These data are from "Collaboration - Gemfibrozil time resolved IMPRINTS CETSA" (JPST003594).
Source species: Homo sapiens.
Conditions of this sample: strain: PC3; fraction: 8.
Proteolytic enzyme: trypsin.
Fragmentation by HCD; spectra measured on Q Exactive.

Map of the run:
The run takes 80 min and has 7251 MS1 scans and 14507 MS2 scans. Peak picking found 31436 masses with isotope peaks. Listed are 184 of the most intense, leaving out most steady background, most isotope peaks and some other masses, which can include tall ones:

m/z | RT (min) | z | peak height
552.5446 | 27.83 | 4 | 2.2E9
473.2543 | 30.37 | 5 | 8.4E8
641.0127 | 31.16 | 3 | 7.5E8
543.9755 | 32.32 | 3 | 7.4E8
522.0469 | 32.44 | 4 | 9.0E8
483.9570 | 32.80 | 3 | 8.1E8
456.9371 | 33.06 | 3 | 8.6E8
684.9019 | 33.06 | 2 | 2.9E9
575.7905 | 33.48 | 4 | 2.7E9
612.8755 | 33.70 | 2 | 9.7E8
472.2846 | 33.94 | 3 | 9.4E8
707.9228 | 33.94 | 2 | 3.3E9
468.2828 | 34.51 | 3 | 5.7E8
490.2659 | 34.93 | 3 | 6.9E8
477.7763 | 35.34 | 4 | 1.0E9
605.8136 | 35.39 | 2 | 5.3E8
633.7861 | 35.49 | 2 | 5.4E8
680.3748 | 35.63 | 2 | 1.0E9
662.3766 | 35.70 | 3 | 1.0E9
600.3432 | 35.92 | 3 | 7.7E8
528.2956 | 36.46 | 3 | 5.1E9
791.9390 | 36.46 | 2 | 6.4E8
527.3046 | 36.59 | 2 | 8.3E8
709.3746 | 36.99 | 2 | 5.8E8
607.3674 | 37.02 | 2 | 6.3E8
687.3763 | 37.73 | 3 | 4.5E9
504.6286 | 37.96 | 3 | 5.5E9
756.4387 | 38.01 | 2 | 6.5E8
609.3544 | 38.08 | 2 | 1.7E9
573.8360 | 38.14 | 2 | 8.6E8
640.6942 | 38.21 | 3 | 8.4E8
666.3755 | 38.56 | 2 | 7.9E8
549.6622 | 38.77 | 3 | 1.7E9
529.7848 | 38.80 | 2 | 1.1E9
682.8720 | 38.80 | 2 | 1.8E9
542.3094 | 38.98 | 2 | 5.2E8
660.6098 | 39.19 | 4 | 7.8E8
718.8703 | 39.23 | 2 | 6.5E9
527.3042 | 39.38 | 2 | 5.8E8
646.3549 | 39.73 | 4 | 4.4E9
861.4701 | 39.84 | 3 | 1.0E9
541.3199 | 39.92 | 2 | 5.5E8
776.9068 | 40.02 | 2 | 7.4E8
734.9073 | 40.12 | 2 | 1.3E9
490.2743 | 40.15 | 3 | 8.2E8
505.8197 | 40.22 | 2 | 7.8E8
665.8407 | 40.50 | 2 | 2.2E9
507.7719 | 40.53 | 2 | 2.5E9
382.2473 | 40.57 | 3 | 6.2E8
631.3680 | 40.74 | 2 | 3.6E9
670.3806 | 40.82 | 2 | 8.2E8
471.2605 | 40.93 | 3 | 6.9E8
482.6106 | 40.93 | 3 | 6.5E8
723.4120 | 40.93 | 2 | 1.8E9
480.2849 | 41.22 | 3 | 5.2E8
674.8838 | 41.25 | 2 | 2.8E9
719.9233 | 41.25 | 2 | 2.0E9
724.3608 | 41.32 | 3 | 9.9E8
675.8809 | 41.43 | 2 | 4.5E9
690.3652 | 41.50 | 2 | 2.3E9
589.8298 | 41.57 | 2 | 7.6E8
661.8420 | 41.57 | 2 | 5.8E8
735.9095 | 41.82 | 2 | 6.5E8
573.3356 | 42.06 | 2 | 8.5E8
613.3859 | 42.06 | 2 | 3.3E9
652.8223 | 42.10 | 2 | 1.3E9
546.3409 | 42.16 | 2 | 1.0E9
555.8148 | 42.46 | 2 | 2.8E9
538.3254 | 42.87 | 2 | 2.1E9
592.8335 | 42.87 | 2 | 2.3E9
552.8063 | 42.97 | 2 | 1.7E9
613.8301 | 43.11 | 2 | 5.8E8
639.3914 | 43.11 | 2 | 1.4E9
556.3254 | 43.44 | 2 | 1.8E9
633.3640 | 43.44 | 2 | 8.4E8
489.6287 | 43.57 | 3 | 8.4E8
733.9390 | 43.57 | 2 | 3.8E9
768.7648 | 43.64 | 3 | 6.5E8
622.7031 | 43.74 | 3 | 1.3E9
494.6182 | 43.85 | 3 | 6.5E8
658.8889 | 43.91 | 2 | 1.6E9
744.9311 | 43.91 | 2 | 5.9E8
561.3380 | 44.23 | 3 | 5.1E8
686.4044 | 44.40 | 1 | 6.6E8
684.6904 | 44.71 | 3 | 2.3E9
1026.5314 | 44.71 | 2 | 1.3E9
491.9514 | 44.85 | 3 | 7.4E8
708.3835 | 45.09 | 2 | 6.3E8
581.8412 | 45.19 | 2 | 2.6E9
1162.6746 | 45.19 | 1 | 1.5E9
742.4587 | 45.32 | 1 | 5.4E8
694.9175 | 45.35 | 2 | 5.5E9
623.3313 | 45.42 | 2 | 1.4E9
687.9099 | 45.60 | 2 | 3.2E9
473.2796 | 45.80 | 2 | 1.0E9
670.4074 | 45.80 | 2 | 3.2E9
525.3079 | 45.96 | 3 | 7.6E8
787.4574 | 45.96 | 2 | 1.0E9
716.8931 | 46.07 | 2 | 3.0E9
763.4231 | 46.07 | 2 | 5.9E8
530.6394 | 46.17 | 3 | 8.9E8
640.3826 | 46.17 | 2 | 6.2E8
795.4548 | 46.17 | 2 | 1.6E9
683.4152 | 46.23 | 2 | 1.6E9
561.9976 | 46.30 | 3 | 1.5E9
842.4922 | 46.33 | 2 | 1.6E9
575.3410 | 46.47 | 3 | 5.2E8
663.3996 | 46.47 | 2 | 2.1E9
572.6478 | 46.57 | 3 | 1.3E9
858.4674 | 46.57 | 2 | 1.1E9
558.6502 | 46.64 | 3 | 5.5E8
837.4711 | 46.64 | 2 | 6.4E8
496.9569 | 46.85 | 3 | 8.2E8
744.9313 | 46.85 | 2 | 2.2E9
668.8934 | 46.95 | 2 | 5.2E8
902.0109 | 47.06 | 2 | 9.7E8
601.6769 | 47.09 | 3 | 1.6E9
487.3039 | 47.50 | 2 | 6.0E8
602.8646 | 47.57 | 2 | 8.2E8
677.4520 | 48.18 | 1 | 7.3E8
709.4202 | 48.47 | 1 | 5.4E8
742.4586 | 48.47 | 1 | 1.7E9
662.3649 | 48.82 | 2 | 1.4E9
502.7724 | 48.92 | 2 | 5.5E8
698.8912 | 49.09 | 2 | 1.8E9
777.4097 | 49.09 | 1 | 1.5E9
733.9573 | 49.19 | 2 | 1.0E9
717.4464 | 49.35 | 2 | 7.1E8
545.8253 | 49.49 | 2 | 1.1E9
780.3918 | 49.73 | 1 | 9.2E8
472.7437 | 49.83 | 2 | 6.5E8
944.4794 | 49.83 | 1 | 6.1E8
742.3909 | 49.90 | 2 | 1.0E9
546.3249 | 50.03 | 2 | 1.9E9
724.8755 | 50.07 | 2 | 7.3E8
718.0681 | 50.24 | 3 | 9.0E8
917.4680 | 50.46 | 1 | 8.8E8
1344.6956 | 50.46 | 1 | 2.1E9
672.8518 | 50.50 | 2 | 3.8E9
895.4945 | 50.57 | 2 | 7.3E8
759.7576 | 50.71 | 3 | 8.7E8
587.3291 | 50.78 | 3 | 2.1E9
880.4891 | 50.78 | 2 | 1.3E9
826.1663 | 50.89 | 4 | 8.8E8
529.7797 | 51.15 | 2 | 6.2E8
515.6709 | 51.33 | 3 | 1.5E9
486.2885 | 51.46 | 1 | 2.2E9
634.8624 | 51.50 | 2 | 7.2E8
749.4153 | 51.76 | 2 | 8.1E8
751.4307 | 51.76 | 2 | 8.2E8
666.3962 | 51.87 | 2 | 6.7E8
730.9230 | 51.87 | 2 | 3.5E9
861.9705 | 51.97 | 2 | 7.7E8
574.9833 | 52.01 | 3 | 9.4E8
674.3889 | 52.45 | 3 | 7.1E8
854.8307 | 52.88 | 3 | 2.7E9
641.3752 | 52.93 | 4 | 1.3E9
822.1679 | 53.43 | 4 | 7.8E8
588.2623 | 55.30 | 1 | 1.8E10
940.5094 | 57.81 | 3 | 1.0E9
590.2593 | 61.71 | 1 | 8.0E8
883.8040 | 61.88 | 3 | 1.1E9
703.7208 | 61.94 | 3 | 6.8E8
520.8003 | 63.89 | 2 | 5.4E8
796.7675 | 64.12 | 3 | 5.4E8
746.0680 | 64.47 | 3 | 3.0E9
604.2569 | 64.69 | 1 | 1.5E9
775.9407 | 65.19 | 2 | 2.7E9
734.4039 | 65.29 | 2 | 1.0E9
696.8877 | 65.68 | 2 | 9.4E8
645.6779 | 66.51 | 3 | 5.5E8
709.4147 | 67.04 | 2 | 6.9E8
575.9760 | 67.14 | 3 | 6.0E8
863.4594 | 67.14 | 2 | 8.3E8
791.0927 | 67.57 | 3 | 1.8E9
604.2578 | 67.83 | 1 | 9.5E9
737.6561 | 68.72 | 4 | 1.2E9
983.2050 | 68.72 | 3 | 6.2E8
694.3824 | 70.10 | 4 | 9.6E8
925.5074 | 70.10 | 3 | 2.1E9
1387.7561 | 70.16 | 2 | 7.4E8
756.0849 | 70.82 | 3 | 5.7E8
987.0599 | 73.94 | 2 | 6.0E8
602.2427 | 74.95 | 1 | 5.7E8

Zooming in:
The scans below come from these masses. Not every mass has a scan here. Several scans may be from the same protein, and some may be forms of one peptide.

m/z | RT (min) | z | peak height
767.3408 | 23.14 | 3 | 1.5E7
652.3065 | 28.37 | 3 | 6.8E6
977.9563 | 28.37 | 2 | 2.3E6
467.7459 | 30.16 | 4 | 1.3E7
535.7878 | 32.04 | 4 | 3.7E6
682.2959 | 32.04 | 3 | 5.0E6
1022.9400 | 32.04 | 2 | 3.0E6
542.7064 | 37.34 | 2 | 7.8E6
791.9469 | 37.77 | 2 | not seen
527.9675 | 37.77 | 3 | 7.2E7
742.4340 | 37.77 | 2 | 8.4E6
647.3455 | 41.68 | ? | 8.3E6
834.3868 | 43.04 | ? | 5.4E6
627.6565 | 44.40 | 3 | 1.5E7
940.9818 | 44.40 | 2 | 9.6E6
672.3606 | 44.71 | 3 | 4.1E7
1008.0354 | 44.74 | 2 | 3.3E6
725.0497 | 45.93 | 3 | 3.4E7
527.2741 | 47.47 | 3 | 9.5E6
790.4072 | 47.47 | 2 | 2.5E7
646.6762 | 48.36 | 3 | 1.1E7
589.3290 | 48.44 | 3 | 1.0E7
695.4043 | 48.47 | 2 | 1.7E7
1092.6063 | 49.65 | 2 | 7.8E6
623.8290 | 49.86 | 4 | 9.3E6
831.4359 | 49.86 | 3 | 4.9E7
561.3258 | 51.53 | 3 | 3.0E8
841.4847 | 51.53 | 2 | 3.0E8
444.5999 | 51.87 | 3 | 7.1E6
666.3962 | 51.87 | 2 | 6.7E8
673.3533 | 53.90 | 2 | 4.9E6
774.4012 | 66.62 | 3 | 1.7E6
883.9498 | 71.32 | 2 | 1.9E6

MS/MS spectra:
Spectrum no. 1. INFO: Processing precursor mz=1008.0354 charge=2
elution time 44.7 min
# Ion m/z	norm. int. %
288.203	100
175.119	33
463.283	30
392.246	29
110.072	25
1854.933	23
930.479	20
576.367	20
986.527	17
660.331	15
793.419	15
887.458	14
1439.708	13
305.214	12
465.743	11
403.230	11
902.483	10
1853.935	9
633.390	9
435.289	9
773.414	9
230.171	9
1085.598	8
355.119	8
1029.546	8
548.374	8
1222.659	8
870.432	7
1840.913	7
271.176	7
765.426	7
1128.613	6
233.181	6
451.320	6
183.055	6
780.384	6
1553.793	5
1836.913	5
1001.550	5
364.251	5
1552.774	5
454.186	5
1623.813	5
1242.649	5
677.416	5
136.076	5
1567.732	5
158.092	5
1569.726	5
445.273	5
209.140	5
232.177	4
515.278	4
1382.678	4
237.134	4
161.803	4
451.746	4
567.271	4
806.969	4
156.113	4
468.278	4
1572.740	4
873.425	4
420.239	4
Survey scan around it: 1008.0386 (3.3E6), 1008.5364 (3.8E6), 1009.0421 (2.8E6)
Fragment annotation:
y1+ +R 175.119
y2+ +L 288.203
y3+ +D 403.230
y6+ +GAE 660.331
y7+ +I 773.414
y8+ +N 887.458
y9+ +V 986.527
y10+ +V 1085.598
y11+ +H 1222.659
y12+ +C[Carbamidomethyl] 1382.678
y13+ +G 1439.708
y15+ +AI 1623.813
b1+ +[TMTpro]-S 392.246
b2+ +A 463.283
b3+ +I 576.367
b4+ +G 633.390
b5+ +C[Carbamidomethyl] 793.419
b6+ +H 930.479
b7+ +V 1029.546
b8+ +V 1128.613
b9+ +N 1242.649
y1-NH3+ 158.092
y2-NH3+ 271.176
y8-NH3+ 870.432
b2-H2O+ 445.273
a1+ 364.251
a2+ 435.289
a3+ 548.374
a5+ 765.426
a6+ 902.483
a7+ 1001.550
internal HV-CO 209.140
internal HV 237.134
internal GC[Carbamidomethyl]H 355.119
internal GC[Carbamidomethyl]HV 454.186
imm(H) 110.072
tag ion 305.214
Assignment: [TMTpro]-SAIGC[Carbamidomethyl]HVVNIGAEDLR
Estimated probability: 99%
Alternatives: -

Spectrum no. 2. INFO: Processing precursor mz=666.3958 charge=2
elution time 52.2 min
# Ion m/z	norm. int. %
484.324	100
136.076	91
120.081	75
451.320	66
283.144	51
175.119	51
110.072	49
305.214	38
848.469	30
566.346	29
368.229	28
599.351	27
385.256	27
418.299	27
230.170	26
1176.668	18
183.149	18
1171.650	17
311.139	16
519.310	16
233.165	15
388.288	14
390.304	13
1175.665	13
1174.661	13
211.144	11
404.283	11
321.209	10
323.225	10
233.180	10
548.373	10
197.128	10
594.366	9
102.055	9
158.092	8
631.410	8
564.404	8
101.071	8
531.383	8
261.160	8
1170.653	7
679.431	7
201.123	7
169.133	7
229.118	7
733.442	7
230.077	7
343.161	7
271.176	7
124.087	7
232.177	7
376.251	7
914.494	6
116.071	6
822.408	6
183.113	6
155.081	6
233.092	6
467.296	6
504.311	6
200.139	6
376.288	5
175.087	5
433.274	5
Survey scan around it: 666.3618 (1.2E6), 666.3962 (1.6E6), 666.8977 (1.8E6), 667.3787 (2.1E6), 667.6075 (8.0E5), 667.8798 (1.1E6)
Fragment annotation:
y1+ +R 175.119
y3+ +PI 385.256
y4+ +V 484.324
y5+ +D 599.351
y8+ +LSD 914.494
b1+ +[TMTpro]-I 418.299
b2+ +L 531.383
b4+ +SD 733.442
b5+ +D 848.469
y1-NH3+ 158.092
y2-NH3+ 271.176
y3-NH3+ 368.229
y4-NH3+ 467.296
a1+ 390.304
tag ion 305.214
Assignment: [TMTpro]-ILSDDVPIR
Estimated probability: 99%
Alternatives: -

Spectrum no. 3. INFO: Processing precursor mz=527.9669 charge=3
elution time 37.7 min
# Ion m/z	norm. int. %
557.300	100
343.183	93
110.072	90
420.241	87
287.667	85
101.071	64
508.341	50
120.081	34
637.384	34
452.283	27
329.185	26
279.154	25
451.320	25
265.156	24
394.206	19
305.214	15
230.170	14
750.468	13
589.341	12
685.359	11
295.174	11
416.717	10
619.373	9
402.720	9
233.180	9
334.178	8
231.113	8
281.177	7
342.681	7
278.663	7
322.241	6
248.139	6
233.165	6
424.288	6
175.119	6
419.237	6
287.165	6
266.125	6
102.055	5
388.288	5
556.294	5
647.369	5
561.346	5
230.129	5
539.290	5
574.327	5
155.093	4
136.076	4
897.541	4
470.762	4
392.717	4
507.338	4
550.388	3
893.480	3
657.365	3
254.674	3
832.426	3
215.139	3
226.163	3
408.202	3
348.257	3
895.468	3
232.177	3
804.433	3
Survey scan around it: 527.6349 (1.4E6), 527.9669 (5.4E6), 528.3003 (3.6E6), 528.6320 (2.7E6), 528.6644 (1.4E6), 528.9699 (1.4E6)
Fragment annotation:
y1+ +K[TMTpro] 451.320
y1++ 226.163
y2+ +G 508.341
y2++ 254.674
y3+ +E 637.384
y4+ +L 750.468
y5+ +F 897.541
b1+ +[TMTpro]-D 420.241
b2+ +H 557.300
b2++ 279.154
b3+ +Q 685.359
b3++ 343.183
b4+ +F 832.426
b4++ 416.717
y3-H2O+ 619.373
b2-H2O+ 539.290
b3-H2O++ 334.178
b4-NH3++ 408.202
a3+ 657.365
a4+ 804.433
internal HQ 266.125
imm(Q) 101.071
imm(E) 102.055
imm(H) 110.072
imm(F) 120.081
tag ion 305.214
Assignment: [TMTpro]-DHQFLEGK[TMTpro]
Estimated probability: 99%
Alternatives: -

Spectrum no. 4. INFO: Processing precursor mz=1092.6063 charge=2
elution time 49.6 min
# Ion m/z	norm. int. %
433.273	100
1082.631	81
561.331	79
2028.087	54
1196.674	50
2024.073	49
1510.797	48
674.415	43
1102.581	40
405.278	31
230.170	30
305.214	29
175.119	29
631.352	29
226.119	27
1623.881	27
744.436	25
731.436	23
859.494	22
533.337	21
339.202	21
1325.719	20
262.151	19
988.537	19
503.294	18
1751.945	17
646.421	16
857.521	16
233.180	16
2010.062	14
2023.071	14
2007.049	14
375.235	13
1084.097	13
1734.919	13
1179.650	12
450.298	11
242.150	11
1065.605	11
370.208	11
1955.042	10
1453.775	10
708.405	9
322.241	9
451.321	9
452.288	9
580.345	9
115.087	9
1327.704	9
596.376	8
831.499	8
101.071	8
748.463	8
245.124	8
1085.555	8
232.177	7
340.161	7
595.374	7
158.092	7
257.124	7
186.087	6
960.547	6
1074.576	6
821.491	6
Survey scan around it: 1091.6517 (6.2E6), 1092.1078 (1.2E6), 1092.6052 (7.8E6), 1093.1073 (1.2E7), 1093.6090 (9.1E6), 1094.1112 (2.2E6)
Fragment annotation:
y1+ +R 175.119
y2+ +S 262.151
y3+ +I 375.235
y4+ +Q 503.294
y5+ +Q 631.352
y6+ +L 744.436
y7+ +L 857.521
y9+ +PQ 1082.631
y10+ +N 1196.674
y11+ +E 1325.719
y12+ +Q 1453.775
y13+ +G 1510.797
y14+ +L 1623.881
y15+ +Q 1751.945
b1+ +[TMTpro]-Q 433.273
b2+ +Q 561.331
b3+ +L 674.415
b4+ +G 731.436
b5+ +Q 859.494
b6+ +E 988.537
b7+ +N 1102.581
y1-NH3+ 158.092
y2-NH3+ 245.124
y9-NH3+ 1065.605
y10-NH3+ 1179.650
y15-NH3+ 1734.919
b7-NH3+ 1085.555
a1+ 405.278
a2+ 533.337
a3+ 646.421
a5+ 831.499
a6+ 960.547
parent-NH3++ 1084.097
internal GQ 186.087
internal PQ 226.119
internal QL 242.150
internal QQ 257.124
internal PQL 339.202
internal NPQ 340.161
internal LQQ 370.208
internal PQLL 452.288
internal PQLLQ 580.345
internal PQLLQQ 708.405
imm(Q) 101.071
tag ion 305.214
Assignment: [TMTpro]-QQLGQENPQLLQQISR
Estimated probability: 99%
Alternatives: -

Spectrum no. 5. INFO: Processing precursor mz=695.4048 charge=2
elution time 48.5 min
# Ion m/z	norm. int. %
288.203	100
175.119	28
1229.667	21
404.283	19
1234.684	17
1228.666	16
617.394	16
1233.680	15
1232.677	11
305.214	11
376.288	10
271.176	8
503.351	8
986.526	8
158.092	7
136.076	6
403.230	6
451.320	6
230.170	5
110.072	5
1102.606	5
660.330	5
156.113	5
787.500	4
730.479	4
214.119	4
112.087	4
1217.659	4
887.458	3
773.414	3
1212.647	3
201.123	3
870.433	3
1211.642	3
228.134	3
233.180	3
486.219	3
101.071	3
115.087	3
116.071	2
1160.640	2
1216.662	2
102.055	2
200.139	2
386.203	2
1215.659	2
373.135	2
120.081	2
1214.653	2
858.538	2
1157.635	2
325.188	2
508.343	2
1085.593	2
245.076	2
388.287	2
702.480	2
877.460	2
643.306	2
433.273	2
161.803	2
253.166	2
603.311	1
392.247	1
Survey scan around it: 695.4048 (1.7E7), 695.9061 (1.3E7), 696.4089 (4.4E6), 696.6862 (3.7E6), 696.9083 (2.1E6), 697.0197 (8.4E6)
Relative to scan 1, this peptide measures about 625.26 Da lighter. Recurring here: scan 1's y1+, y2+, y3+, y6+, y7+, y8+ and y9+. Moved by the same mass: scan 1's b7+ to 404.283 (b1+ here), b8+ to 503.351 (b2+ here), b9+ to 617.394 (b3+ here).
Fragment annotation:
y1+ +R 175.119
y2+ +L 288.203
y3+ +D 403.230
y5+ +AE 603.311
y6+ +G 660.330
y7+ +I 773.414
y8+ +N 887.458
y9+ +V 986.526
b1+ +[TMTpro]-V 404.283
b2+ +V 503.351
b3+ +N 617.394
b4+ +I 730.479
b5+ +G 787.500
b6+ +A 858.538
b8+ +ED 1102.606
y1-NH3+ 158.092
y2-NH3+ 271.176
y3-NH3+ 386.203
y6-NH3+ 643.306
y8-NH3+ 870.433
a1+ 376.288
a4+ 702.480
internal NI-CO 200.139
internal VN 214.119
internal NI 228.134
internal ED 245.076
internal GAED 373.135
imm(E) 102.055
imm(R-NH3) 112.087
tag ion 305.214
Assignment: [TMTpro]-VVNIGAEDLR
Estimated probability: 99%
Alternatives: -

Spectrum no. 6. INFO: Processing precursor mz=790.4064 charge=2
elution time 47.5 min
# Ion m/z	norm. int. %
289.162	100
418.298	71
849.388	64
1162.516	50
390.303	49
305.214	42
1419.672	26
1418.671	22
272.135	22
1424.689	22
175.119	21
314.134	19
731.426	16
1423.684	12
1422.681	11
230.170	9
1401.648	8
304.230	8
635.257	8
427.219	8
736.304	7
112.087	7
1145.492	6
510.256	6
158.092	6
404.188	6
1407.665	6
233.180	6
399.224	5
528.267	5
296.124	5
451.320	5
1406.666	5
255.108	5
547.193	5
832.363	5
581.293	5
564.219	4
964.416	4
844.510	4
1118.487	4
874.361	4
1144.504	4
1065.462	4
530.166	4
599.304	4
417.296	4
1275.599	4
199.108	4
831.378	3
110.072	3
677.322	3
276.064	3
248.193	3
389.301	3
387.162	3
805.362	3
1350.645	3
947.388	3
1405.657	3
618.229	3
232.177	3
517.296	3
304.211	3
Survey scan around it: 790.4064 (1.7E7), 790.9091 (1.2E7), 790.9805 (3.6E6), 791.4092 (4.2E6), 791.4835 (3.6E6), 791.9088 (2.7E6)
Fragment annotation:
y1+ +R 175.119
y2+ +N 289.162
y3+ +D 404.188
y4+ +C[Carbamidomethyl] 564.219
y5+ +A 635.257
y6+ +T 736.304
y7+ +L 849.388
y8+ +D 964.416
y9+ +T 1065.462
y10+ +P 1162.516
b1+ +[TMTpro]-L 418.298
b4+ +PTD 731.426
b5+ +L 844.510
y1-NH3+ 158.092
y2-NH3+ 272.135
y3-NH3+ 387.162
y4-NH3+ 547.193
y5-NH3+ 618.229
y7-H2O+ 831.378
y7-NH3+ 832.363
y8-NH3+ 947.388
y10-H2O+ 1144.504
y10-NH3+ 1145.492
a1+ 390.303
internal PT 199.108
internal C[Carbamidomethyl]D 276.064
internal PTD-H2O 296.124
internal PTD 314.134
internal PTDL 427.219
internal PTDLT 528.267
internal PTDLTA 599.304
imm(R-NH3) 112.087
tag ion 305.214
Assignment: [TMTpro]-LPTDLTAC[Carbamidomethyl]DNR
Estimated probability: 99%
Alternatives: -

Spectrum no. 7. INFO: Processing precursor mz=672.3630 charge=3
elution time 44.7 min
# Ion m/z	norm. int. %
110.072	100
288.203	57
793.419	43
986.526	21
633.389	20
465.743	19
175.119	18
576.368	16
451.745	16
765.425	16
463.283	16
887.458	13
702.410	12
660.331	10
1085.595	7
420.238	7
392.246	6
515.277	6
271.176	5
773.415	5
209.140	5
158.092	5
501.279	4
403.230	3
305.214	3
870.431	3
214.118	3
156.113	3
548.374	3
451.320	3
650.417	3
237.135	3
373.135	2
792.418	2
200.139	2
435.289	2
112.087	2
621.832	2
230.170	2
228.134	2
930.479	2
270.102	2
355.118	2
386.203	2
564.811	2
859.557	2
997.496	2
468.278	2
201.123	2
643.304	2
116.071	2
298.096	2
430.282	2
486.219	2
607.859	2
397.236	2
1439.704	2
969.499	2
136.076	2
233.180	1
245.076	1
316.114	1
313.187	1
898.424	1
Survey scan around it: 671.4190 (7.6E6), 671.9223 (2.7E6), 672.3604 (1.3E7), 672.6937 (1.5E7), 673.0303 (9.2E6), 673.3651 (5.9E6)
Same neutral mass as scan 1, at another charge and at about the same time. Shared peaks include that scan's y2+, y3+, y6+, y7+, y8+, y9+, y10+ and y13+.
Fragment annotation:
y1+ +R 175.119
y2+ +L 288.203
y3+ +D 403.230
y6+ +GAE 660.331
y7+ +I 773.415
y8+ +N 887.458
y9+ +V 986.526
y10+ +V 1085.595
y13+ +GC[Carbamidomethyl]H 1439.704
b1+ +[TMTpro]-S 392.246
b2+ +A 463.283
b3+ +I 576.368
b4+ +G 633.389
b5+ +C[Carbamidomethyl] 793.419
b6+ +H 930.479
b6++ 465.743
b7++ +V 515.277
b8++ +V 564.811
b9++ +N 621.832
y1-NH3+ 158.092
y2-NH3+ 271.176
y3-NH3+ 386.203
y6-NH3+ 643.304
y8-NH3+ 870.431
y9-NH3+ 969.499
a2+ 435.289
a3+ 548.374
a5+ 765.425
internal NI-CO 200.139
internal HV-CO 209.140
internal VN 214.118
internal NI 228.134
internal HV 237.135
internal ED 245.076
internal C[Carbamidomethyl]H-CO 270.102
internal C[Carbamidomethyl]H 298.096
internal VVN 313.187
internal AED 316.114
internal GC[Carbamidomethyl]H 355.118
internal GAED 373.135
imm(H) 110.072
imm(R-NH3) 112.087
tag ion 305.214
Assignment: [TMTpro]-SAIGC[Carbamidomethyl]HVVNIGAEDLR
Estimated probability: 99%
Alternatives: -

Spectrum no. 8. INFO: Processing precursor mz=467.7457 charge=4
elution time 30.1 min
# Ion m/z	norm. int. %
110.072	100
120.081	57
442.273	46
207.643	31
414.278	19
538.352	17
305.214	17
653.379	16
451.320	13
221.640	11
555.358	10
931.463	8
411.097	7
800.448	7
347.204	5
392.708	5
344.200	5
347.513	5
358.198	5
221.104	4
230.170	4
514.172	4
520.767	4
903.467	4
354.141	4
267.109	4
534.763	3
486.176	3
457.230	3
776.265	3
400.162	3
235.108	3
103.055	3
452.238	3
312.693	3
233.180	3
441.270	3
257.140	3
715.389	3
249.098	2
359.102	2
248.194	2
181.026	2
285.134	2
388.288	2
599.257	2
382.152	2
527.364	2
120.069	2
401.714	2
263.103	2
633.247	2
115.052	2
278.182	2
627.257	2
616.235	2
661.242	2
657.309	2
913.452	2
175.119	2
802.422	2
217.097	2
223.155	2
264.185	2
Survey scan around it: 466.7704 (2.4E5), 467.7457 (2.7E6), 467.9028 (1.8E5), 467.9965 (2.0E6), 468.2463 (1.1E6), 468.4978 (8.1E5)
Fragment annotation:
y1+ +K[TMTpro] 451.320
y2+ +S 538.352
y3+ +D 653.379
y4+ +F 800.448
y8++ 657.309
b1+ +[TMTpro]-H 442.273
b1++ 221.640
b2+ +I 555.358
b2++ 278.182
b3+ +C[Carbamidomethyl] 715.389
b3++ 358.198
b4+ +S 802.422
b4++ 401.714
b5+ +E 931.463
b6++ +H 534.763
b4-H2O++ 392.708
b5-H2O+ 913.452
b5-H2O++ 457.230
a1+ 414.278
a2+ 527.364
a5+ 903.467
internal FD-CO 235.108
internal EH-H2O 249.098
internal HF-CO 257.140
internal FD 263.103
internal EH 267.109
internal HF 285.134
internal SEH 354.141
internal HFD 400.162
internal C[Carbamidomethyl]SEH 514.172
imm(H) 110.072
imm(F) 120.081
tag ion 305.214
Assignment: [TMTpro]-HIC[Carbamidomethyl]SEHFDSK[TMTpro]
Estimated probability: 99%
Alternatives: -

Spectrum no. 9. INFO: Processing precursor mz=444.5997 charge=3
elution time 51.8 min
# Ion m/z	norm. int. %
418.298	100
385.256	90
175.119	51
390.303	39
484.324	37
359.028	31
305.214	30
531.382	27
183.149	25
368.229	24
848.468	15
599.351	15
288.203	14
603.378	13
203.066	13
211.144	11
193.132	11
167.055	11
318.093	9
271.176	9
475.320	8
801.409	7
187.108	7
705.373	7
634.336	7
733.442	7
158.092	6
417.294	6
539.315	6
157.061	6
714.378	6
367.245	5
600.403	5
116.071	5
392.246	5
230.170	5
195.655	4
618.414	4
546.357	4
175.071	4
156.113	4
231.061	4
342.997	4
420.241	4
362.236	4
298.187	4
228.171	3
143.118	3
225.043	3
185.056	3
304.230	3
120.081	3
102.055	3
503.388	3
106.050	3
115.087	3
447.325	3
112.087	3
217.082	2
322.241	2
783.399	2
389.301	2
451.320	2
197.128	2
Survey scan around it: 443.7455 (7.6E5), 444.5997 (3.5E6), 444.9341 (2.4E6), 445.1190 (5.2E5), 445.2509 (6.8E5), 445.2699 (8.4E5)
Same neutral mass as scan 2, at another charge and at about the same time. The peaks in common include that scan's b1+, b2+, b4+, b5+, y1+, y3+, y4+ and y5+.
Fragment annotation:
y1+ +R 175.119
y2+ +I 288.203
y3+ +P 385.256
y3++ 193.132
y4+ +V 484.324
y5+ +D 599.351
y6+ +D 714.378
y7+ +S 801.409
b1+ +[TMTpro]-I 418.298
b2+ +L 531.382
b3+ +S 618.414
b4+ +D 733.442
b5+ +D 848.468
y1-NH3+ 158.092
y2-NH3+ 271.176
y3-H2O+ 367.245
y3-NH3+ 368.229
y7-H2O+ 783.399
b3-H2O+ 600.403
a1+ 390.303
a2+ 503.388
internal SD-CO 175.071
internal PI-CO 183.149
internal SD-H2O 185.056
internal VP 197.128
internal SD 203.066
internal PI 211.144
internal DD 231.061
internal SDD 318.093
imm(R-NH3) 112.087
tag ion 305.214
Assignment: [TMTpro]-ILSDDVPIR
Estimated probability: 99%
Alternatives: -

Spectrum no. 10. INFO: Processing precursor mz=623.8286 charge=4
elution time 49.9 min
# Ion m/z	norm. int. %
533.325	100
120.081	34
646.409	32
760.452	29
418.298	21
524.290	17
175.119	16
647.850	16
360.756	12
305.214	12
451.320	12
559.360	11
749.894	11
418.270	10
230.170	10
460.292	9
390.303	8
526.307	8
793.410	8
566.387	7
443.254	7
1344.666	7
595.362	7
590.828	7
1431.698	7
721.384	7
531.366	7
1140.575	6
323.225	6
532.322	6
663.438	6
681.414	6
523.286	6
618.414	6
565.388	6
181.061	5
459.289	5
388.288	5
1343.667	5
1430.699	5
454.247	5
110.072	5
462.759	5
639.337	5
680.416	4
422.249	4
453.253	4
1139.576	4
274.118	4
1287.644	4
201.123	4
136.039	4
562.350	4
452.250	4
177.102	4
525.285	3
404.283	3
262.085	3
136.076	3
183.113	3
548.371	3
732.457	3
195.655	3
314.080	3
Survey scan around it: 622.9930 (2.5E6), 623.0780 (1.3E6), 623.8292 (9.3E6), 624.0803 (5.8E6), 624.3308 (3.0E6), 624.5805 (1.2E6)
Fragment annotation:
y1+ +R 175.119
y3++ +LK[TMTpro] 360.756
y4++ +D 418.270
y6++ +TD 526.307
y7++ +E 590.828
y8++ +N 647.850
y9++ +F 721.384
y10++ +G 749.894
y11++ +S 793.410
b1+ +[TMTpro]-I 418.298
b2+ +D 533.325
b3+ +I 646.409
b4+ +N 760.452
y8-NH3++ 639.337
a1+ 390.303
a3+ 618.414
a4+ 732.457
internal NM[Oxidation] 262.085
imm(F) 120.081
tag ion 305.214
Assignment: [TMTpro]-IDINM[Oxidation]SGFNETDDLK[TMTpro]R
Estimated probability: 99%
Alternatives: -

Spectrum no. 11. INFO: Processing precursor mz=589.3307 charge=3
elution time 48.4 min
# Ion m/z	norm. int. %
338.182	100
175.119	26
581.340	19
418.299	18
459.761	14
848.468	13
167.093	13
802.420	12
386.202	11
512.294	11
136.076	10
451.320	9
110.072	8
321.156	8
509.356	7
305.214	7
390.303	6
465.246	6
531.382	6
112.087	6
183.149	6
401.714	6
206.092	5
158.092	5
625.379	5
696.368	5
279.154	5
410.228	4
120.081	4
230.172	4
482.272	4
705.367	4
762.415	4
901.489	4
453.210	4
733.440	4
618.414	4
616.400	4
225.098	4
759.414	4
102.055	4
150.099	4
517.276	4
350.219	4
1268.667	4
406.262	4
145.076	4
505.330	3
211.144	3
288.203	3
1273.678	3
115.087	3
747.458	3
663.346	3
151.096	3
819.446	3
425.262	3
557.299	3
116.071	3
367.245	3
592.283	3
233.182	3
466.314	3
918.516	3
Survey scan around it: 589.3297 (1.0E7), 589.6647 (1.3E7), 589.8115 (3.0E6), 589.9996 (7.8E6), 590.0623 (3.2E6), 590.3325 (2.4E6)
Relative to scan 9, the neutral mass is about 434.19 Da heavier. Recurring here: that scan's b1+, b2+, b3+, b4+, b5+ and y1+. Moved by the same mass, divided by the ion's charge: scan 9's y3+ to 819.446 (y6+ here), y3++ to 410.228 (y6++ here), y4+ to 918.516 (y7+ here).
Fragment annotation:
y1+ +R 175.119
y2+ +Y 338.182
y3+ +D 453.210
y6+ +PIR 819.446
y6++ 410.228
y7+ +V 918.516
y7++ 459.761
y8++ +D 517.276
b1+ +[TMTpro]-I 418.299
b2+ +L 531.382
b3+ +S 618.414
b4+ +D 733.440
b5+ +D 848.468
y1-NH3+ 158.092
y2-NH3+ 321.156
y4-NH3+ 592.283
y5-NH3+ 705.367
y6-NH3+ 802.420
y6-NH3++ 401.714
y7-NH3+ 901.489
a1+ 390.303
internal PI-CO 183.149
internal PI 211.144
internal PIR 367.245
internal VPIR 466.314
internal PIRD 482.272
imm(R-NH3) 112.087
imm(Y) 136.076
tag ion 305.214
Assignment: [TMTpro]-ILSDDVPIRDYR
Estimated probability: 99%
Alternatives: -

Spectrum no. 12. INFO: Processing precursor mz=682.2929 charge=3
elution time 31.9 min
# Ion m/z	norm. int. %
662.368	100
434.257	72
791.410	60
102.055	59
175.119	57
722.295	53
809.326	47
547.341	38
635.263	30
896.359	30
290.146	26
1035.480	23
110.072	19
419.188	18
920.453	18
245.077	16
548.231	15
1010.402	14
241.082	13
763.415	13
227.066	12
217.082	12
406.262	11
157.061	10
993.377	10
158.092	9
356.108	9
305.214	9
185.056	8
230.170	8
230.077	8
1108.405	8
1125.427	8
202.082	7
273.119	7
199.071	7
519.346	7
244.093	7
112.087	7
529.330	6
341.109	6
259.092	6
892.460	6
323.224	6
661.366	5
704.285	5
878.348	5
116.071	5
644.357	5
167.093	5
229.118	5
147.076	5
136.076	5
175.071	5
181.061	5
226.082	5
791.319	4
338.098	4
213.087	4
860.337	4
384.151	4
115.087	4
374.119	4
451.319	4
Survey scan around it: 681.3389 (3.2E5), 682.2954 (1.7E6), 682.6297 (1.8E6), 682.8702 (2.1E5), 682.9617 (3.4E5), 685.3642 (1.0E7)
Fragment annotation:
y1+ +R 175.119
y2+ +D 290.146
y3+ +E 419.188
y4+ +E 548.231
y5+ +S 635.263
y6+ +S 722.295
y7+ +S 809.326
y8+ +S 896.359
y9+ +N 1010.402
y10+ +D 1125.427
b1+ +[TMTpro]-E 434.257
b2+ +L 547.341
b3+ +D 662.368
b4+ +E 791.410
b5+ +E 920.453
b6+ +D 1035.480
y1-NH3+ 158.092
y2-NH3+ 273.119
y6-H2O+ 704.285
y7-H2O+ 791.319
y8-H2O+ 878.348
y9-NH3+ 993.377
y10-NH3+ 1108.405
b2-H2O+ 529.330
b3-H2O+ 644.357
a1+ 406.262
a2+ 519.346
a4+ 763.415
a5+ 892.460
internal SS-CO 147.076
internal SS-H2O 157.061
internal SS 175.071
internal SE-H2O 199.071
internal NS 202.082
internal SE 217.082
internal DE-H2O 227.066
internal LD 229.118
internal DN 230.077
internal EE-H2O 241.082
internal DE 245.077
internal EE 259.092
internal DEE-H2O 356.108
internal DEE 374.119
imm(E) 102.055
imm(R-NH3) 112.087
tag ion 305.214
Assignment: [TMTpro]-ELDEEDNSSSSEEDR
Estimated probability: 90%
Alternatives: -

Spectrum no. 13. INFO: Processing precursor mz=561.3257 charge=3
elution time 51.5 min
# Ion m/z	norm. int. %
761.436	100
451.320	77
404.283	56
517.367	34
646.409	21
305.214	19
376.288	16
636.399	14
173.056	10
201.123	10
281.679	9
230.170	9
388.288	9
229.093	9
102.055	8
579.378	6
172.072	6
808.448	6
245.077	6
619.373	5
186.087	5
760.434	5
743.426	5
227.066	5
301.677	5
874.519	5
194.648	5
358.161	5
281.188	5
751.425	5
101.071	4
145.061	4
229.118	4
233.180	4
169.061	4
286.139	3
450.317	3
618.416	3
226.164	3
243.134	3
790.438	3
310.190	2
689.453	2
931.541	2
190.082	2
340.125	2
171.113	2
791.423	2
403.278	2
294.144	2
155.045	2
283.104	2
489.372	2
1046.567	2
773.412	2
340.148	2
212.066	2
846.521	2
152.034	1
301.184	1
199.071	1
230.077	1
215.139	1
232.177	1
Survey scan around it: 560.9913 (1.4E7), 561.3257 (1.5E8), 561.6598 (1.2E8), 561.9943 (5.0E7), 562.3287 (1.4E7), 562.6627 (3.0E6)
Fragment annotation:
y1+ +K[TMTpro] 451.320
y1++ 226.164
y2+ +Q 579.378
y3+ +G 636.399
y4+ +D 751.425
y5+ +G 808.448
b1+ +[TMTpro]-V 404.283
b2+ +L 517.367
b3+ +E 646.409
b4+ +D 761.436
b5+ +L 874.519
b6+ +G 931.541
b7+ +D 1046.567
y2-NH3++ 281.679
y3-NH3+ 619.373
y3-NH3++ 310.190
y5-H2O+ 790.438
y5-NH3+ 791.423
b4-H2O+ 743.426
a1+ 376.288
a2+ 489.372
a3+ 618.416
a5+ 846.521
internal GD-CO 145.061
internal LG 171.113
internal GD 173.056
internal GQ 186.087
internal DL-CO 201.123
internal LE-CO 215.139
internal ED-H2O 227.066
internal DL 229.118
internal GDG 230.077
internal LE 243.134
internal ED 245.077
internal DLG 286.139
internal LED-H2O 340.148
internal LED 358.161
imm(Q) 101.071
imm(E) 102.055
tag ion 305.214
Assignment: [TMTpro]-VLEDLGDGQK[TMTpro]
Estimated probability: 99%
Alternatives: -

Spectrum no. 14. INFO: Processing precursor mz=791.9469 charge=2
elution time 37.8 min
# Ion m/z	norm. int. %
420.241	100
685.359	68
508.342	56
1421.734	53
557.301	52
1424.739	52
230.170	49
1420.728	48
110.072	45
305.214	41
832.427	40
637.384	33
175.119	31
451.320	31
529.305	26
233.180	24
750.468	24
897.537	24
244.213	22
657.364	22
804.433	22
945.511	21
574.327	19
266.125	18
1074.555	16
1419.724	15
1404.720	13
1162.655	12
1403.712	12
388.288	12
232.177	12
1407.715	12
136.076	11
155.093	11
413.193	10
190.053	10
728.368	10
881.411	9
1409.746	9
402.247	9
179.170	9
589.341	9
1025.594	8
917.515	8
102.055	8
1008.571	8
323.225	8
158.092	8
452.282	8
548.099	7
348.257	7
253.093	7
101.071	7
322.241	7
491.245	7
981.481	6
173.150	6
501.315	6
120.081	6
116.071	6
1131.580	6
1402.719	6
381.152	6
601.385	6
Fragment annotation:
y1+ +K[TMTpro] 451.320
y2+ +G 508.342
y3+ +E 637.384
y4+ +L 750.468
y5+ +F 897.537
y6+ +Q 1025.594
y7+ +H 1162.655
b1+ +[TMTpro]-D 420.241
b2+ +H 557.301
b3+ +Q 685.359
b4+ +F 832.427
b5+ +L 945.511
b6+ +E 1074.555
b7+ +G 1131.580
y6-NH3+ 1008.571
a2+ 529.305
a3+ 657.364
a4+ 804.433
a5+ 917.515
internal HQ 266.125
internal HQF 413.193
imm(Q) 101.071
imm(E) 102.055
imm(H) 110.072
imm(F) 120.081
tag ion 305.214
Assignment: [TMTpro]-DHQFLEGK[TMTpro] picked at isotope +1
Estimated probability: 99%
Alternatives: -

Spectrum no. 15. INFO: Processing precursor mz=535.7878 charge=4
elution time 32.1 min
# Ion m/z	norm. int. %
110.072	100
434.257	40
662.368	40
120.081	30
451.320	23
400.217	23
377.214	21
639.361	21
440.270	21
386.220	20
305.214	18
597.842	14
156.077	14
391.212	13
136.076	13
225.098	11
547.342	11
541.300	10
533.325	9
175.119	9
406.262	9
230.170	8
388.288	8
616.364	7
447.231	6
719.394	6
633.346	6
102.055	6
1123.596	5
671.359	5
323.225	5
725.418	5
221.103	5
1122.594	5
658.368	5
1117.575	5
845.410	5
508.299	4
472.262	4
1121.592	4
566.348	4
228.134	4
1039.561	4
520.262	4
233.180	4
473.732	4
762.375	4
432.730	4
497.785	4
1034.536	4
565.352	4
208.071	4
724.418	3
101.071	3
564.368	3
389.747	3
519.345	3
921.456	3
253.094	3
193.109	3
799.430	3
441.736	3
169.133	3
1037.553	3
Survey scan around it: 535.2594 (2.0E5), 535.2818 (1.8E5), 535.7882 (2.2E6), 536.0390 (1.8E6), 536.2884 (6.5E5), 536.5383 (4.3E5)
Fragment annotation:
y1+ +K[TMTpro] 451.320
y4++ +GNR 389.747
y5++ +T 440.270
y6++ +D 497.785
y7++ +S 541.300
y8++ +L 597.842
y9++ +M[Oxidation] 671.359
b1+ +[TMTpro]-E 434.257
b2+ +L 547.342
b3+ +N[Deamidated] 662.368
b4+ +H 799.430
b4++ 400.217
b5++ +M[Oxidation] 473.732
b12++ 845.410
y9-CH4SO++ 639.361
b4-H2O++ 391.212
a1+ 406.262
a2+ 519.345
internal N[Deamidated]H-CO 225.098
internal N[Deamidated]H 253.094
imm(E) 102.055
imm(H) 110.072
tag ion 305.214
Assignment: [TMTpro]-ELN[Deamidated]HM[Oxidation]LSDTGNRK[TMTpro]
Estimated probability: 99%
Alternatives: -

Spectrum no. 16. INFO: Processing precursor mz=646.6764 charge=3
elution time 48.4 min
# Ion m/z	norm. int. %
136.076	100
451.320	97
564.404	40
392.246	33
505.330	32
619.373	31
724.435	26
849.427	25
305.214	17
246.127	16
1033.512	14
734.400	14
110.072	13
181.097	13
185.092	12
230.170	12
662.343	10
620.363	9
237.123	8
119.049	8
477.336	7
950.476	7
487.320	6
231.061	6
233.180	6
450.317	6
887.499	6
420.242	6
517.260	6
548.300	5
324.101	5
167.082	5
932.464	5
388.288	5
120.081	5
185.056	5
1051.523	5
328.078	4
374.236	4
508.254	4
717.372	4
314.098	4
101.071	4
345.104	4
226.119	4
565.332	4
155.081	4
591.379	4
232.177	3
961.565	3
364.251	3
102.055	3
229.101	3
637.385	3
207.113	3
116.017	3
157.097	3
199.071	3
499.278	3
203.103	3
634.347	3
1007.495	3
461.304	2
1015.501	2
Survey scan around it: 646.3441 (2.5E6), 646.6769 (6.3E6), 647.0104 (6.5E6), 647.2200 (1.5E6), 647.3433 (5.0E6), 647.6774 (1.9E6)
Fragment annotation:
y1+ +K[TMTpro] 451.320
y2+ +I 564.404
y3+ +C[Carbamidomethyl] 724.435
y4+ +Y 887.499
b1+ +[TMTpro]-S 392.246
b2+ +I 505.330
b3+ +N 619.373
b4+ +N[Deamidated] 734.400
b5+ +D 849.427
b6+ +T 950.476
b7+ +T 1051.523
b2-H2O+ 487.320
b4-NH3+ 717.372
b6-H2O+ 932.464
b7-H2O+ 1033.512
a1+ 364.251
a2+ 477.336
a3+ 591.379
internal TT-H2O 185.092
internal TT 203.103
internal N[Deamidated]D 231.061
internal YC[Carbamidomethyl] 324.101
internal NN[Deamidated]D 345.104
imm(Y) 136.076
tag ion 305.214
Assignment: [TMTpro]-SINN[Deamidated]DTTYC[Carbamidomethyl]IK[TMTpro]
Estimated probability: 90%
Alternatives: [TMTpro]-SIN[Deamidated]NDTTYC[Carbamidomethyl]IK[TMTpro], probability 10%
The doubt is over which residue is modified.

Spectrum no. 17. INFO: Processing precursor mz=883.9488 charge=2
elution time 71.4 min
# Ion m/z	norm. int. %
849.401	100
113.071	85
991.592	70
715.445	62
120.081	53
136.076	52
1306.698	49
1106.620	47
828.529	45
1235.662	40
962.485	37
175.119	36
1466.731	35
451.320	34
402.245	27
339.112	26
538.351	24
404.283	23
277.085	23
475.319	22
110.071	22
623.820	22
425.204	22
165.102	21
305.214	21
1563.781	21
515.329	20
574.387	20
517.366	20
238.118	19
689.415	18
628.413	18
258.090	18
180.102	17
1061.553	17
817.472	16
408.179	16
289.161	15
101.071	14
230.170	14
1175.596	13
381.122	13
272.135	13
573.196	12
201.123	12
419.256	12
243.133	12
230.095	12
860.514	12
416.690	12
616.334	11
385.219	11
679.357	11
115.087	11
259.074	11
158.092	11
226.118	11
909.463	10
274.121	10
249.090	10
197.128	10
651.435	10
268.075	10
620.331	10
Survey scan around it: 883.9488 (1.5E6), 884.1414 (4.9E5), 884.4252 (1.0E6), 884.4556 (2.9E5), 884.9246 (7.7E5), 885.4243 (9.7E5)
Fragment annotation:
y3+ +M[Oxidation]EL 408.179
b1+ +[TMTpro]-N 419.256
b3+ +NS 620.331
b5+ +ND 849.401
b6+ +I 962.485
b7+ +V 1061.553
b8+ +N 1175.596
y2-H2O+ 243.133
tag ion 305.214
Assignment: [TMTpro]-NNSNDIVNAIM[Oxidation]EL
Estimated probability: 90%
Alternatives: -

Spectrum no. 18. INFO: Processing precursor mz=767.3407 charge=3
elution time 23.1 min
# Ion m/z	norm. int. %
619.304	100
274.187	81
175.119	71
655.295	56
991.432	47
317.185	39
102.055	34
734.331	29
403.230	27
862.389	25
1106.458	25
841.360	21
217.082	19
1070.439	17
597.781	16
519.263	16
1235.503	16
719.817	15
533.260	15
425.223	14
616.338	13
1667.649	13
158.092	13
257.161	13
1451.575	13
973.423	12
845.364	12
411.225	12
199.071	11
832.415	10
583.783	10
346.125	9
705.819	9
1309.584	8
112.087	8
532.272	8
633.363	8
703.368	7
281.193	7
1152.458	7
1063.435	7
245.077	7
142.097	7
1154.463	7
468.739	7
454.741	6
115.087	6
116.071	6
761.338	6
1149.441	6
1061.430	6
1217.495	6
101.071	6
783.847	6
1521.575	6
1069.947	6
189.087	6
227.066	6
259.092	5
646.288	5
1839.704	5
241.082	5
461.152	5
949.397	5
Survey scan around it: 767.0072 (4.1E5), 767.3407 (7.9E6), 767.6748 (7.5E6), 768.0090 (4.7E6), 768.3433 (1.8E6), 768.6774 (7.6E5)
Fragment annotation:
y1+ +R 175.119
y2+ +V 274.187
y3+ +E 403.230
y4+ +E 532.272
y5+ +S 619.304
y6+ +D 734.331
y7+ +Q 862.389
y8+ +E 991.432
y9+ +D 1106.458
y10+ +E 1235.503
y12+ +SE 1451.575
y14+ +SE 1667.649
y16+ +GD 1839.704
b3+ +[TMTpro]-RGD 633.363
b3++ 317.185
b5++ +SE 425.223
b6++ +S 468.739
b7++ +E 533.260
b8++ +E 597.781
b9+ +D 1309.584
b9++ 655.295
b10++ +E 719.817
b11++ +Q 783.847
b12++ +D 841.360
b14++ +SE 949.397
y1-NH3+ 158.092
y2-NH3+ 257.161
y7-NH3+ 845.364
y8-H2O+ 973.423
y10-H2O+ 1217.495
b3-NH3+ 616.338
b4-NH3+ 703.368
b5-NH3+ 832.415
b9-H2O++ 646.288
parent-H2O+++ 761.338
internal SE-CO 189.087
internal SE-H2O 199.071
internal SE 217.082
internal ED-H2O 227.066
internal EE-H2O 241.082
internal ED 245.077
internal EE 259.092
internal ESE 346.125
internal SEED 461.152
imm(Q) 101.071
imm(E) 102.055
imm(R-NH3) 112.087
Assignment: [TMTpro]-RGDSESEEDEQDSEEVR
Estimated probability: 99%
Alternatives: -

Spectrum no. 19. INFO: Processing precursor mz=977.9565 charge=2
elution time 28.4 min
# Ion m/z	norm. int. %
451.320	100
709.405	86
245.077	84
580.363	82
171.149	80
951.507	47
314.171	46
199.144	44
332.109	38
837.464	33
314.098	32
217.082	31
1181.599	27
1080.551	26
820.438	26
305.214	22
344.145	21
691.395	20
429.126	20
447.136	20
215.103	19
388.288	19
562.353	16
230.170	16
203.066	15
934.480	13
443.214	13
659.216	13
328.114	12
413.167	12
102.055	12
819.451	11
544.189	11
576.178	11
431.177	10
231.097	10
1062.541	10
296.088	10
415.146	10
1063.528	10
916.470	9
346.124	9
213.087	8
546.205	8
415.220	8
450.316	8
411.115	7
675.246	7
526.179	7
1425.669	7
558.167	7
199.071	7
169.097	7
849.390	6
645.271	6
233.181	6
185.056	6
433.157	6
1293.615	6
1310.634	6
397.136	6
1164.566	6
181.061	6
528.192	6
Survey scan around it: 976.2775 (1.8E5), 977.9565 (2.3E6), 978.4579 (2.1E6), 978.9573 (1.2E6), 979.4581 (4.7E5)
Fragment annotation:
y1+ +K[TMTpro] 451.320
y2+ +E 580.363
y3+ +E 709.405
y4+ +Q 837.464
y5+ +N 951.507
y6+ +E 1080.551
y7+ +T 1181.599
y8+ +E 1310.634
y9+ +D 1425.669
b2+ +VV 199.144
b3+ +D 314.171
b4+ +E 443.214
b6+ +SD 645.271
y2-H2O+ 562.353
y3-H2O+ 691.395
y4-H2O+ 819.451
y4-NH3+ 820.438
y5-NH3+ 934.480
y6-H2O+ 1062.541
y6-NH3+ 1063.528
y7-NH3+ 1164.566
y8-NH3+ 1293.615
a2+ 171.149
a4+ 415.220
internal SD-H2O 185.056
internal ES-H2O 199.071
internal SD 203.066
internal ET-H2O 213.087
internal VD 215.103
internal ES 217.082
internal ET 231.097
internal DE 245.077
internal DES-H2O 314.098
internal DET-H2O 328.114
internal DES 332.109
internal VDE 344.145
internal DET 346.124
internal VDES 431.177
internal SDET 433.157
internal DESD 447.136
imm(E) 102.055
tag ion 305.214
Assignment: VVDESDETENQEEK[TMTpro]
Estimated probability: 99%
Alternatives: -

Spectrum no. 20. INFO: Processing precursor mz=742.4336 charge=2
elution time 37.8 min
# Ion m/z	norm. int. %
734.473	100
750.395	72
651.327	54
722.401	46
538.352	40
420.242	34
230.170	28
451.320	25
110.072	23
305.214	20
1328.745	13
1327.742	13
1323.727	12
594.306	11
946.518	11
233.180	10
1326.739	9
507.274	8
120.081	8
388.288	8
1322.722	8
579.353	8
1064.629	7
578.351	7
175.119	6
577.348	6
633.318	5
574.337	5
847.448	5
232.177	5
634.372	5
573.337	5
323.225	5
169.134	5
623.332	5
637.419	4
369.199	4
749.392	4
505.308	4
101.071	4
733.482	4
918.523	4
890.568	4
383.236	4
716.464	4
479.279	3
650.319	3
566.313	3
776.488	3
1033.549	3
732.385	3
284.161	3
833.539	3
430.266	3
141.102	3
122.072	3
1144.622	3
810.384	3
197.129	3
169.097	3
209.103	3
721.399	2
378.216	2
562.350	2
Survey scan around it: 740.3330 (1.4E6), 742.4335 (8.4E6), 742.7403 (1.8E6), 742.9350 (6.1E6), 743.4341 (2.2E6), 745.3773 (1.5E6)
Fragment annotation:
y1+ +K[TMTpro] 451.320
y2+ +S 538.352
y3+ +V 637.419
y4+ +P 734.473
y5+ +V 833.539
y6+ +G 890.568
y8+ +SS 1064.629
b1+ +[TMTpro]-D 420.242
b2+ +S 507.274
b3+ +S 594.306
b4+ +G 651.327
b5+ +V 750.395
b6+ +P 847.448
b7+ +V 946.518
b8+ +S 1033.549
y4-H2O+ 716.464
b4-H2O+ 633.318
b5-H2O+ 732.385
a2+ 479.279
a3+ 566.313
a4+ 623.332
a5+ 722.401
a7+ 918.523
internal VP-CO 169.134
internal VP 197.129
internal PVS 284.161
tag ion 305.214
Assignment: [TMTpro]-DSSGVPVSK[TMTpro]
Estimated probability: 99%
Alternatives: -

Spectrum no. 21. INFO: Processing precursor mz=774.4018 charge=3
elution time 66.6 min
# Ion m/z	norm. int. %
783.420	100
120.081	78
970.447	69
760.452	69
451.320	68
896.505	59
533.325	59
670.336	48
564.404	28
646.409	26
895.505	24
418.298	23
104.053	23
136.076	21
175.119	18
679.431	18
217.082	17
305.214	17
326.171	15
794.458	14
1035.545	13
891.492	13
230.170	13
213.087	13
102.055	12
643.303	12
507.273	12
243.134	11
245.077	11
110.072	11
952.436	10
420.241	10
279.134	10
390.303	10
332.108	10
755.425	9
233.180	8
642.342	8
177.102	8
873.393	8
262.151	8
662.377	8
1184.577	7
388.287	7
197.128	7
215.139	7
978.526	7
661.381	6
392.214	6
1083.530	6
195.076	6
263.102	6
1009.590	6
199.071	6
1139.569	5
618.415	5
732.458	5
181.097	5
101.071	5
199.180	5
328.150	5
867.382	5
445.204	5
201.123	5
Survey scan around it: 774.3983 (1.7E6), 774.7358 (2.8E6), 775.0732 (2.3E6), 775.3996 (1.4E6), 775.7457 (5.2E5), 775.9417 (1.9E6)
Against scan 10, the neutral mass is about 171.10 Da lighter. Shared peaks include that scan's b1+, b2+, b3+ and b4+.
Fragment annotation:
y1+ +K[TMTpro] 451.320
y2+ +L 564.404
y3+ +D 679.431
y4+ +D 794.458
y5+ +T 895.505
y7+ +N[Deamidated]E 1139.569
b1+ +[TMTpro]-I 418.298
b2+ +D 533.325
b3+ +I 646.409
b4+ +N 760.452
b5+ +M 891.492
b6+ +S 978.526
b7+ +G 1035.545
a1+ 390.303
a3+ 618.415
a4+ 732.458
internal TD-H2O 199.071
internal TD 217.082
internal N[Deamidated]E 245.077
internal FN[Deamidated] 263.102
internal TDD 332.108
imm(E) 102.055
imm(M) 104.053
imm(F) 120.081
tag ion 305.214
Assignment: [TMTpro]-IDINMSGFN[Deamidated]ETDDLK[TMTpro]
Estimated probability: 75%
Alternatives: [TMTpro]-IDINMSGFNETDDLK[TMTpro] picked at isotope +1, probability 20%
A deamidated peptide is hard to tell from a heavier isotope of the unmodified one.

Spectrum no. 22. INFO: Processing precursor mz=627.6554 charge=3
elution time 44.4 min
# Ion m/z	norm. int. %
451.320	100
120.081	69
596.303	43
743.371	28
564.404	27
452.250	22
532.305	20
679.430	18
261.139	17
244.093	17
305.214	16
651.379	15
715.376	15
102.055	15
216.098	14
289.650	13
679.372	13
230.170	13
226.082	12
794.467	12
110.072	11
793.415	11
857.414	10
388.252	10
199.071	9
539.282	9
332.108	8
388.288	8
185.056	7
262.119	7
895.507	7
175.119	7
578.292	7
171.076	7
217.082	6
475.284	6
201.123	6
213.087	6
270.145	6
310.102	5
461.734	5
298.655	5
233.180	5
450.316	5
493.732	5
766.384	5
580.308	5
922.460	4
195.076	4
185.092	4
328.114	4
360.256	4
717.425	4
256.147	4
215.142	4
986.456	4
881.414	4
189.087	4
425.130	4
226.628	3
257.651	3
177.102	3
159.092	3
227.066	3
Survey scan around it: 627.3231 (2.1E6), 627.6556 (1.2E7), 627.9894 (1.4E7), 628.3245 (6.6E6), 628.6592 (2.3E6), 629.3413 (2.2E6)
Fragment annotation:
y1+ +K[TMTpro] 451.320
y2+ +L 564.404
y3+ +D 679.430
y5+ +TD 895.507
b1+ +[TMTpro]-M[Oxidation] 452.250
b2+ +S 539.282
b3+ +G 596.303
b4+ +F 743.371
b5+ +N 857.414
b6+ +E 986.456
b2-CH4SO+ 475.284
b3-CH4SO+ 532.305
b3-H2O+ 578.292
b4-CH4SO+ 679.372
b5-CH4SO+ 793.415
b6-CH4SO+ 922.460
a4+ 715.376
internal TD-CO 189.087
internal TD-H2O 199.071
internal NE-CO 216.098
internal TD 217.082
internal NE-H2O 226.082
internal NE 244.093
internal FN 262.119
internal TDD 332.108
imm(E) 102.055
imm(F) 120.081
tag ion 305.214
Assignment: [TMTpro]-M[Oxidation]SGFNETDDLK[TMTpro]
Estimated probability: 99%
Alternatives: -

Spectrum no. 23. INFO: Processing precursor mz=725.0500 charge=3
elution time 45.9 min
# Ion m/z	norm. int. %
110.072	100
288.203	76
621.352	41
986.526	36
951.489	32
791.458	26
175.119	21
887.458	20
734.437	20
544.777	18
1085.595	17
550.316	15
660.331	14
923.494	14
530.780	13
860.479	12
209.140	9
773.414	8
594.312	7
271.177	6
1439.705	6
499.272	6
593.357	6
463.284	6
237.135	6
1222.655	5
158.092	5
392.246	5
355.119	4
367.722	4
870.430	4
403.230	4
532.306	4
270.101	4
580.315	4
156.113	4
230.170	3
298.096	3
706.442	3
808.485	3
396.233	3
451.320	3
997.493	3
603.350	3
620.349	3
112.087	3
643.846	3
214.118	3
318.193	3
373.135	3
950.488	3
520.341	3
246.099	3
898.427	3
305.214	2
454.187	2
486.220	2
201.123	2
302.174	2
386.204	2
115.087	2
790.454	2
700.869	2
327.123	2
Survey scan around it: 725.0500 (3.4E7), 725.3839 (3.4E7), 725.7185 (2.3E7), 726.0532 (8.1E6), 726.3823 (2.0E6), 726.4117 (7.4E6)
Relative to scan 7, this peptide measures about 158.06 Da heavier. Recurring here: scan 7's y2+, y3+, y6+, y7+, y8+, y9+, y10+ and y13+. Moved by the same mass, divided by the ion's charge: scan 7's b3+ to 734.437 (b5+ here), b4+ to 791.458 (b6+ here), b5+ to 951.489 (b7+ here), b6++ to 544.777 (b8++ here), b7++ to 594.312 (b9++ here).
Fragment annotation:
y1+ +R 175.119
y2+ +L 288.203
y3+ +D 403.230
y6+ +GAE 660.331
y7+ +I 773.414
y8+ +N 887.458
y9+ +V 986.526
y10+ +V 1085.595
y11+ +H 1222.655
y13+ +GC[Carbamidomethyl] 1439.705
b1+ +[TMTpro]-S 392.246
b2+ +A 463.284
b3+ +S 550.316
b4+ +A 621.352
b5+ +I 734.437
b6+ +G 791.458
b7+ +C[Carbamidomethyl] 951.489
b8++ +H 544.777
b9++ +V 594.312
b10++ +V 643.846
b11++ +N 700.869
y1-NH3+ 158.092
y2-NH3+ 271.177
y3-NH3+ 386.204
y8-NH3+ 870.430
b3-H2O+ 532.306
a4+ 593.357
a5+ 706.442
a7+ 923.494
internal HV-CO 209.140
internal VN 214.118
internal HV 237.135
internal C[Carbamidomethyl]H-CO 270.101
internal C[Carbamidomethyl]H 298.096
internal GC[Carbamidomethyl]H 355.119
internal GAED 373.135
internal GC[Carbamidomethyl]HV 454.187
imm(H) 110.072
imm(R-NH3) 112.087
tag ion 305.214
Assignment: [TMTpro]-SASAIGC[Carbamidomethyl]HVVNIGAEDLR
Estimated probability: 99%
Alternatives: -

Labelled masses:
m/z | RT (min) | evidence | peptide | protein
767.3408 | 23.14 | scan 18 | [TMTpro]-RGDSESEEDEQDSEEVR | C9orf78
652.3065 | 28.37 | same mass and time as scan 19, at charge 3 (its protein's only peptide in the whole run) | VVDESDETENQEEK[TMTpro] | WDHD1 (rests on one peptide)
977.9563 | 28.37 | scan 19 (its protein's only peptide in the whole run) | VVDESDETENQEEK[TMTpro] | WDHD1 (rests on one peptide)
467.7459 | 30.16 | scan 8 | [TMTpro]-HIC[Carbamidomethyl]SEHFDSK[TMTpro] | PSMD2
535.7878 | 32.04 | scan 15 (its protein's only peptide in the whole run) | [TMTpro]-ELN[Deamidated]HM[Oxidation]LSDTGNRK[TMTpro] | S100A16 (rests on one peptide)
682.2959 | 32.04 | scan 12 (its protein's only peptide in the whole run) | [TMTpro]-ELDEEDNSSSSEEDR | FNBP4 (rests on one peptide)
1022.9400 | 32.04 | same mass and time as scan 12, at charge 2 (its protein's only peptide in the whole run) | [TMTpro]-ELDEEDNSSSSEEDR | FNBP4 (rests on one peptide)
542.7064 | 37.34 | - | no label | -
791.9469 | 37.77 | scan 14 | [TMTpro]-DHQFLEGK[TMTpro] picked at isotope +1 | NUDCD1
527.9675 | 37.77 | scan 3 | [TMTpro]-DHQFLEGK[TMTpro] | NUDCD1
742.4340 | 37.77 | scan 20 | [TMTpro]-DSSGVPVSK[TMTpro] | NOPCHAP1
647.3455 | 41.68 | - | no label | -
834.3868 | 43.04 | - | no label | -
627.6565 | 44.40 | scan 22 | [TMTpro]-M[Oxidation]SGFNETDDLK[TMTpro] | PLS3
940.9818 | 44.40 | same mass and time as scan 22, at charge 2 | [TMTpro]-M[Oxidation]SGFNETDDLK[TMTpro] | PLS3
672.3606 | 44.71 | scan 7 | [TMTpro]-SAIGC[Carbamidomethyl]HVVNIGAEDLR | PLS3
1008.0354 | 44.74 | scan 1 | [TMTpro]-SAIGC[Carbamidomethyl]HVVNIGAEDLR | PLS3
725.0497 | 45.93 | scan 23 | [TMTpro]-SASAIGC[Carbamidomethyl]HVVNIGAEDLR | PLS3
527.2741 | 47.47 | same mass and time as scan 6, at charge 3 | [TMTpro]-LPTDLTAC[Carbamidomethyl]DNR | NUDCD1
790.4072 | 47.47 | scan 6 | [TMTpro]-LPTDLTAC[Carbamidomethyl]DNR | NUDCD1
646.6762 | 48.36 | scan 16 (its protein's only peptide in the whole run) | [TMTpro]-SINN[Deamidated]DTTYC[Carbamidomethyl]IK[TMTpro] (site uncertain) | LACTB2 (rests on one peptide)
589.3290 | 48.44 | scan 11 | [TMTpro]-ILSDDVPIRDYR | RAD23A
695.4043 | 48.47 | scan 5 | [TMTpro]-VVNIGAEDLR | PLS3
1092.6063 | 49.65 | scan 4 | [TMTpro]-QQLGQENPQLLQQISR | RAD23A
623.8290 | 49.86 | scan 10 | [TMTpro]-IDINM[Oxidation]SGFNETDDLK[TMTpro]R | PLS3
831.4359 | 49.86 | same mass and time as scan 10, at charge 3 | [TMTpro]-IDINM[Oxidation]SGFNETDDLK[TMTpro]R | PLS3
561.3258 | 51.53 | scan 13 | [TMTpro]-VLEDLGDGQK[TMTpro] | PLS3
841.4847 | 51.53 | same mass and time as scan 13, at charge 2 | [TMTpro]-VLEDLGDGQK[TMTpro] | PLS3
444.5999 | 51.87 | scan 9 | [TMTpro]-ILSDDVPIR | RAD23A
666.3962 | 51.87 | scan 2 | [TMTpro]-ILSDDVPIR | RAD23A
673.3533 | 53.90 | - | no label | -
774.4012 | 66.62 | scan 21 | [TMTpro]-IDINMSGFN[Deamidated]ETDDLK[TMTpro] (uncertain) | PLS3
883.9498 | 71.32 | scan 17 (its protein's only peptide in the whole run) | [TMTpro]-NNSNDIVNAIM[Oxidation]EL | NACA (or a close relative) (rests on one peptide)

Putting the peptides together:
- Scans 1, 5, 7, 10, 13, 21, 22 and 23: 7 peptides of Plastin-3 (PLS3, P13797). These scans cover residues 203-220, 321-336 and 509-518 of its 630 residues.
- Scans 2, 4, 9 and 11: 3 peptides of UV excision repair protein RAD23 homolog A (RAD23A, P54725). These scans cover residues 54-65 and 260-275 of its 363 residues.
- Scans 3, 6 and 14: 2 peptides of NudC domain-containing protein 1 (NUDCD1, Q96RS6). These scans cover residues 104-114 and 317-324 of its 583 residues.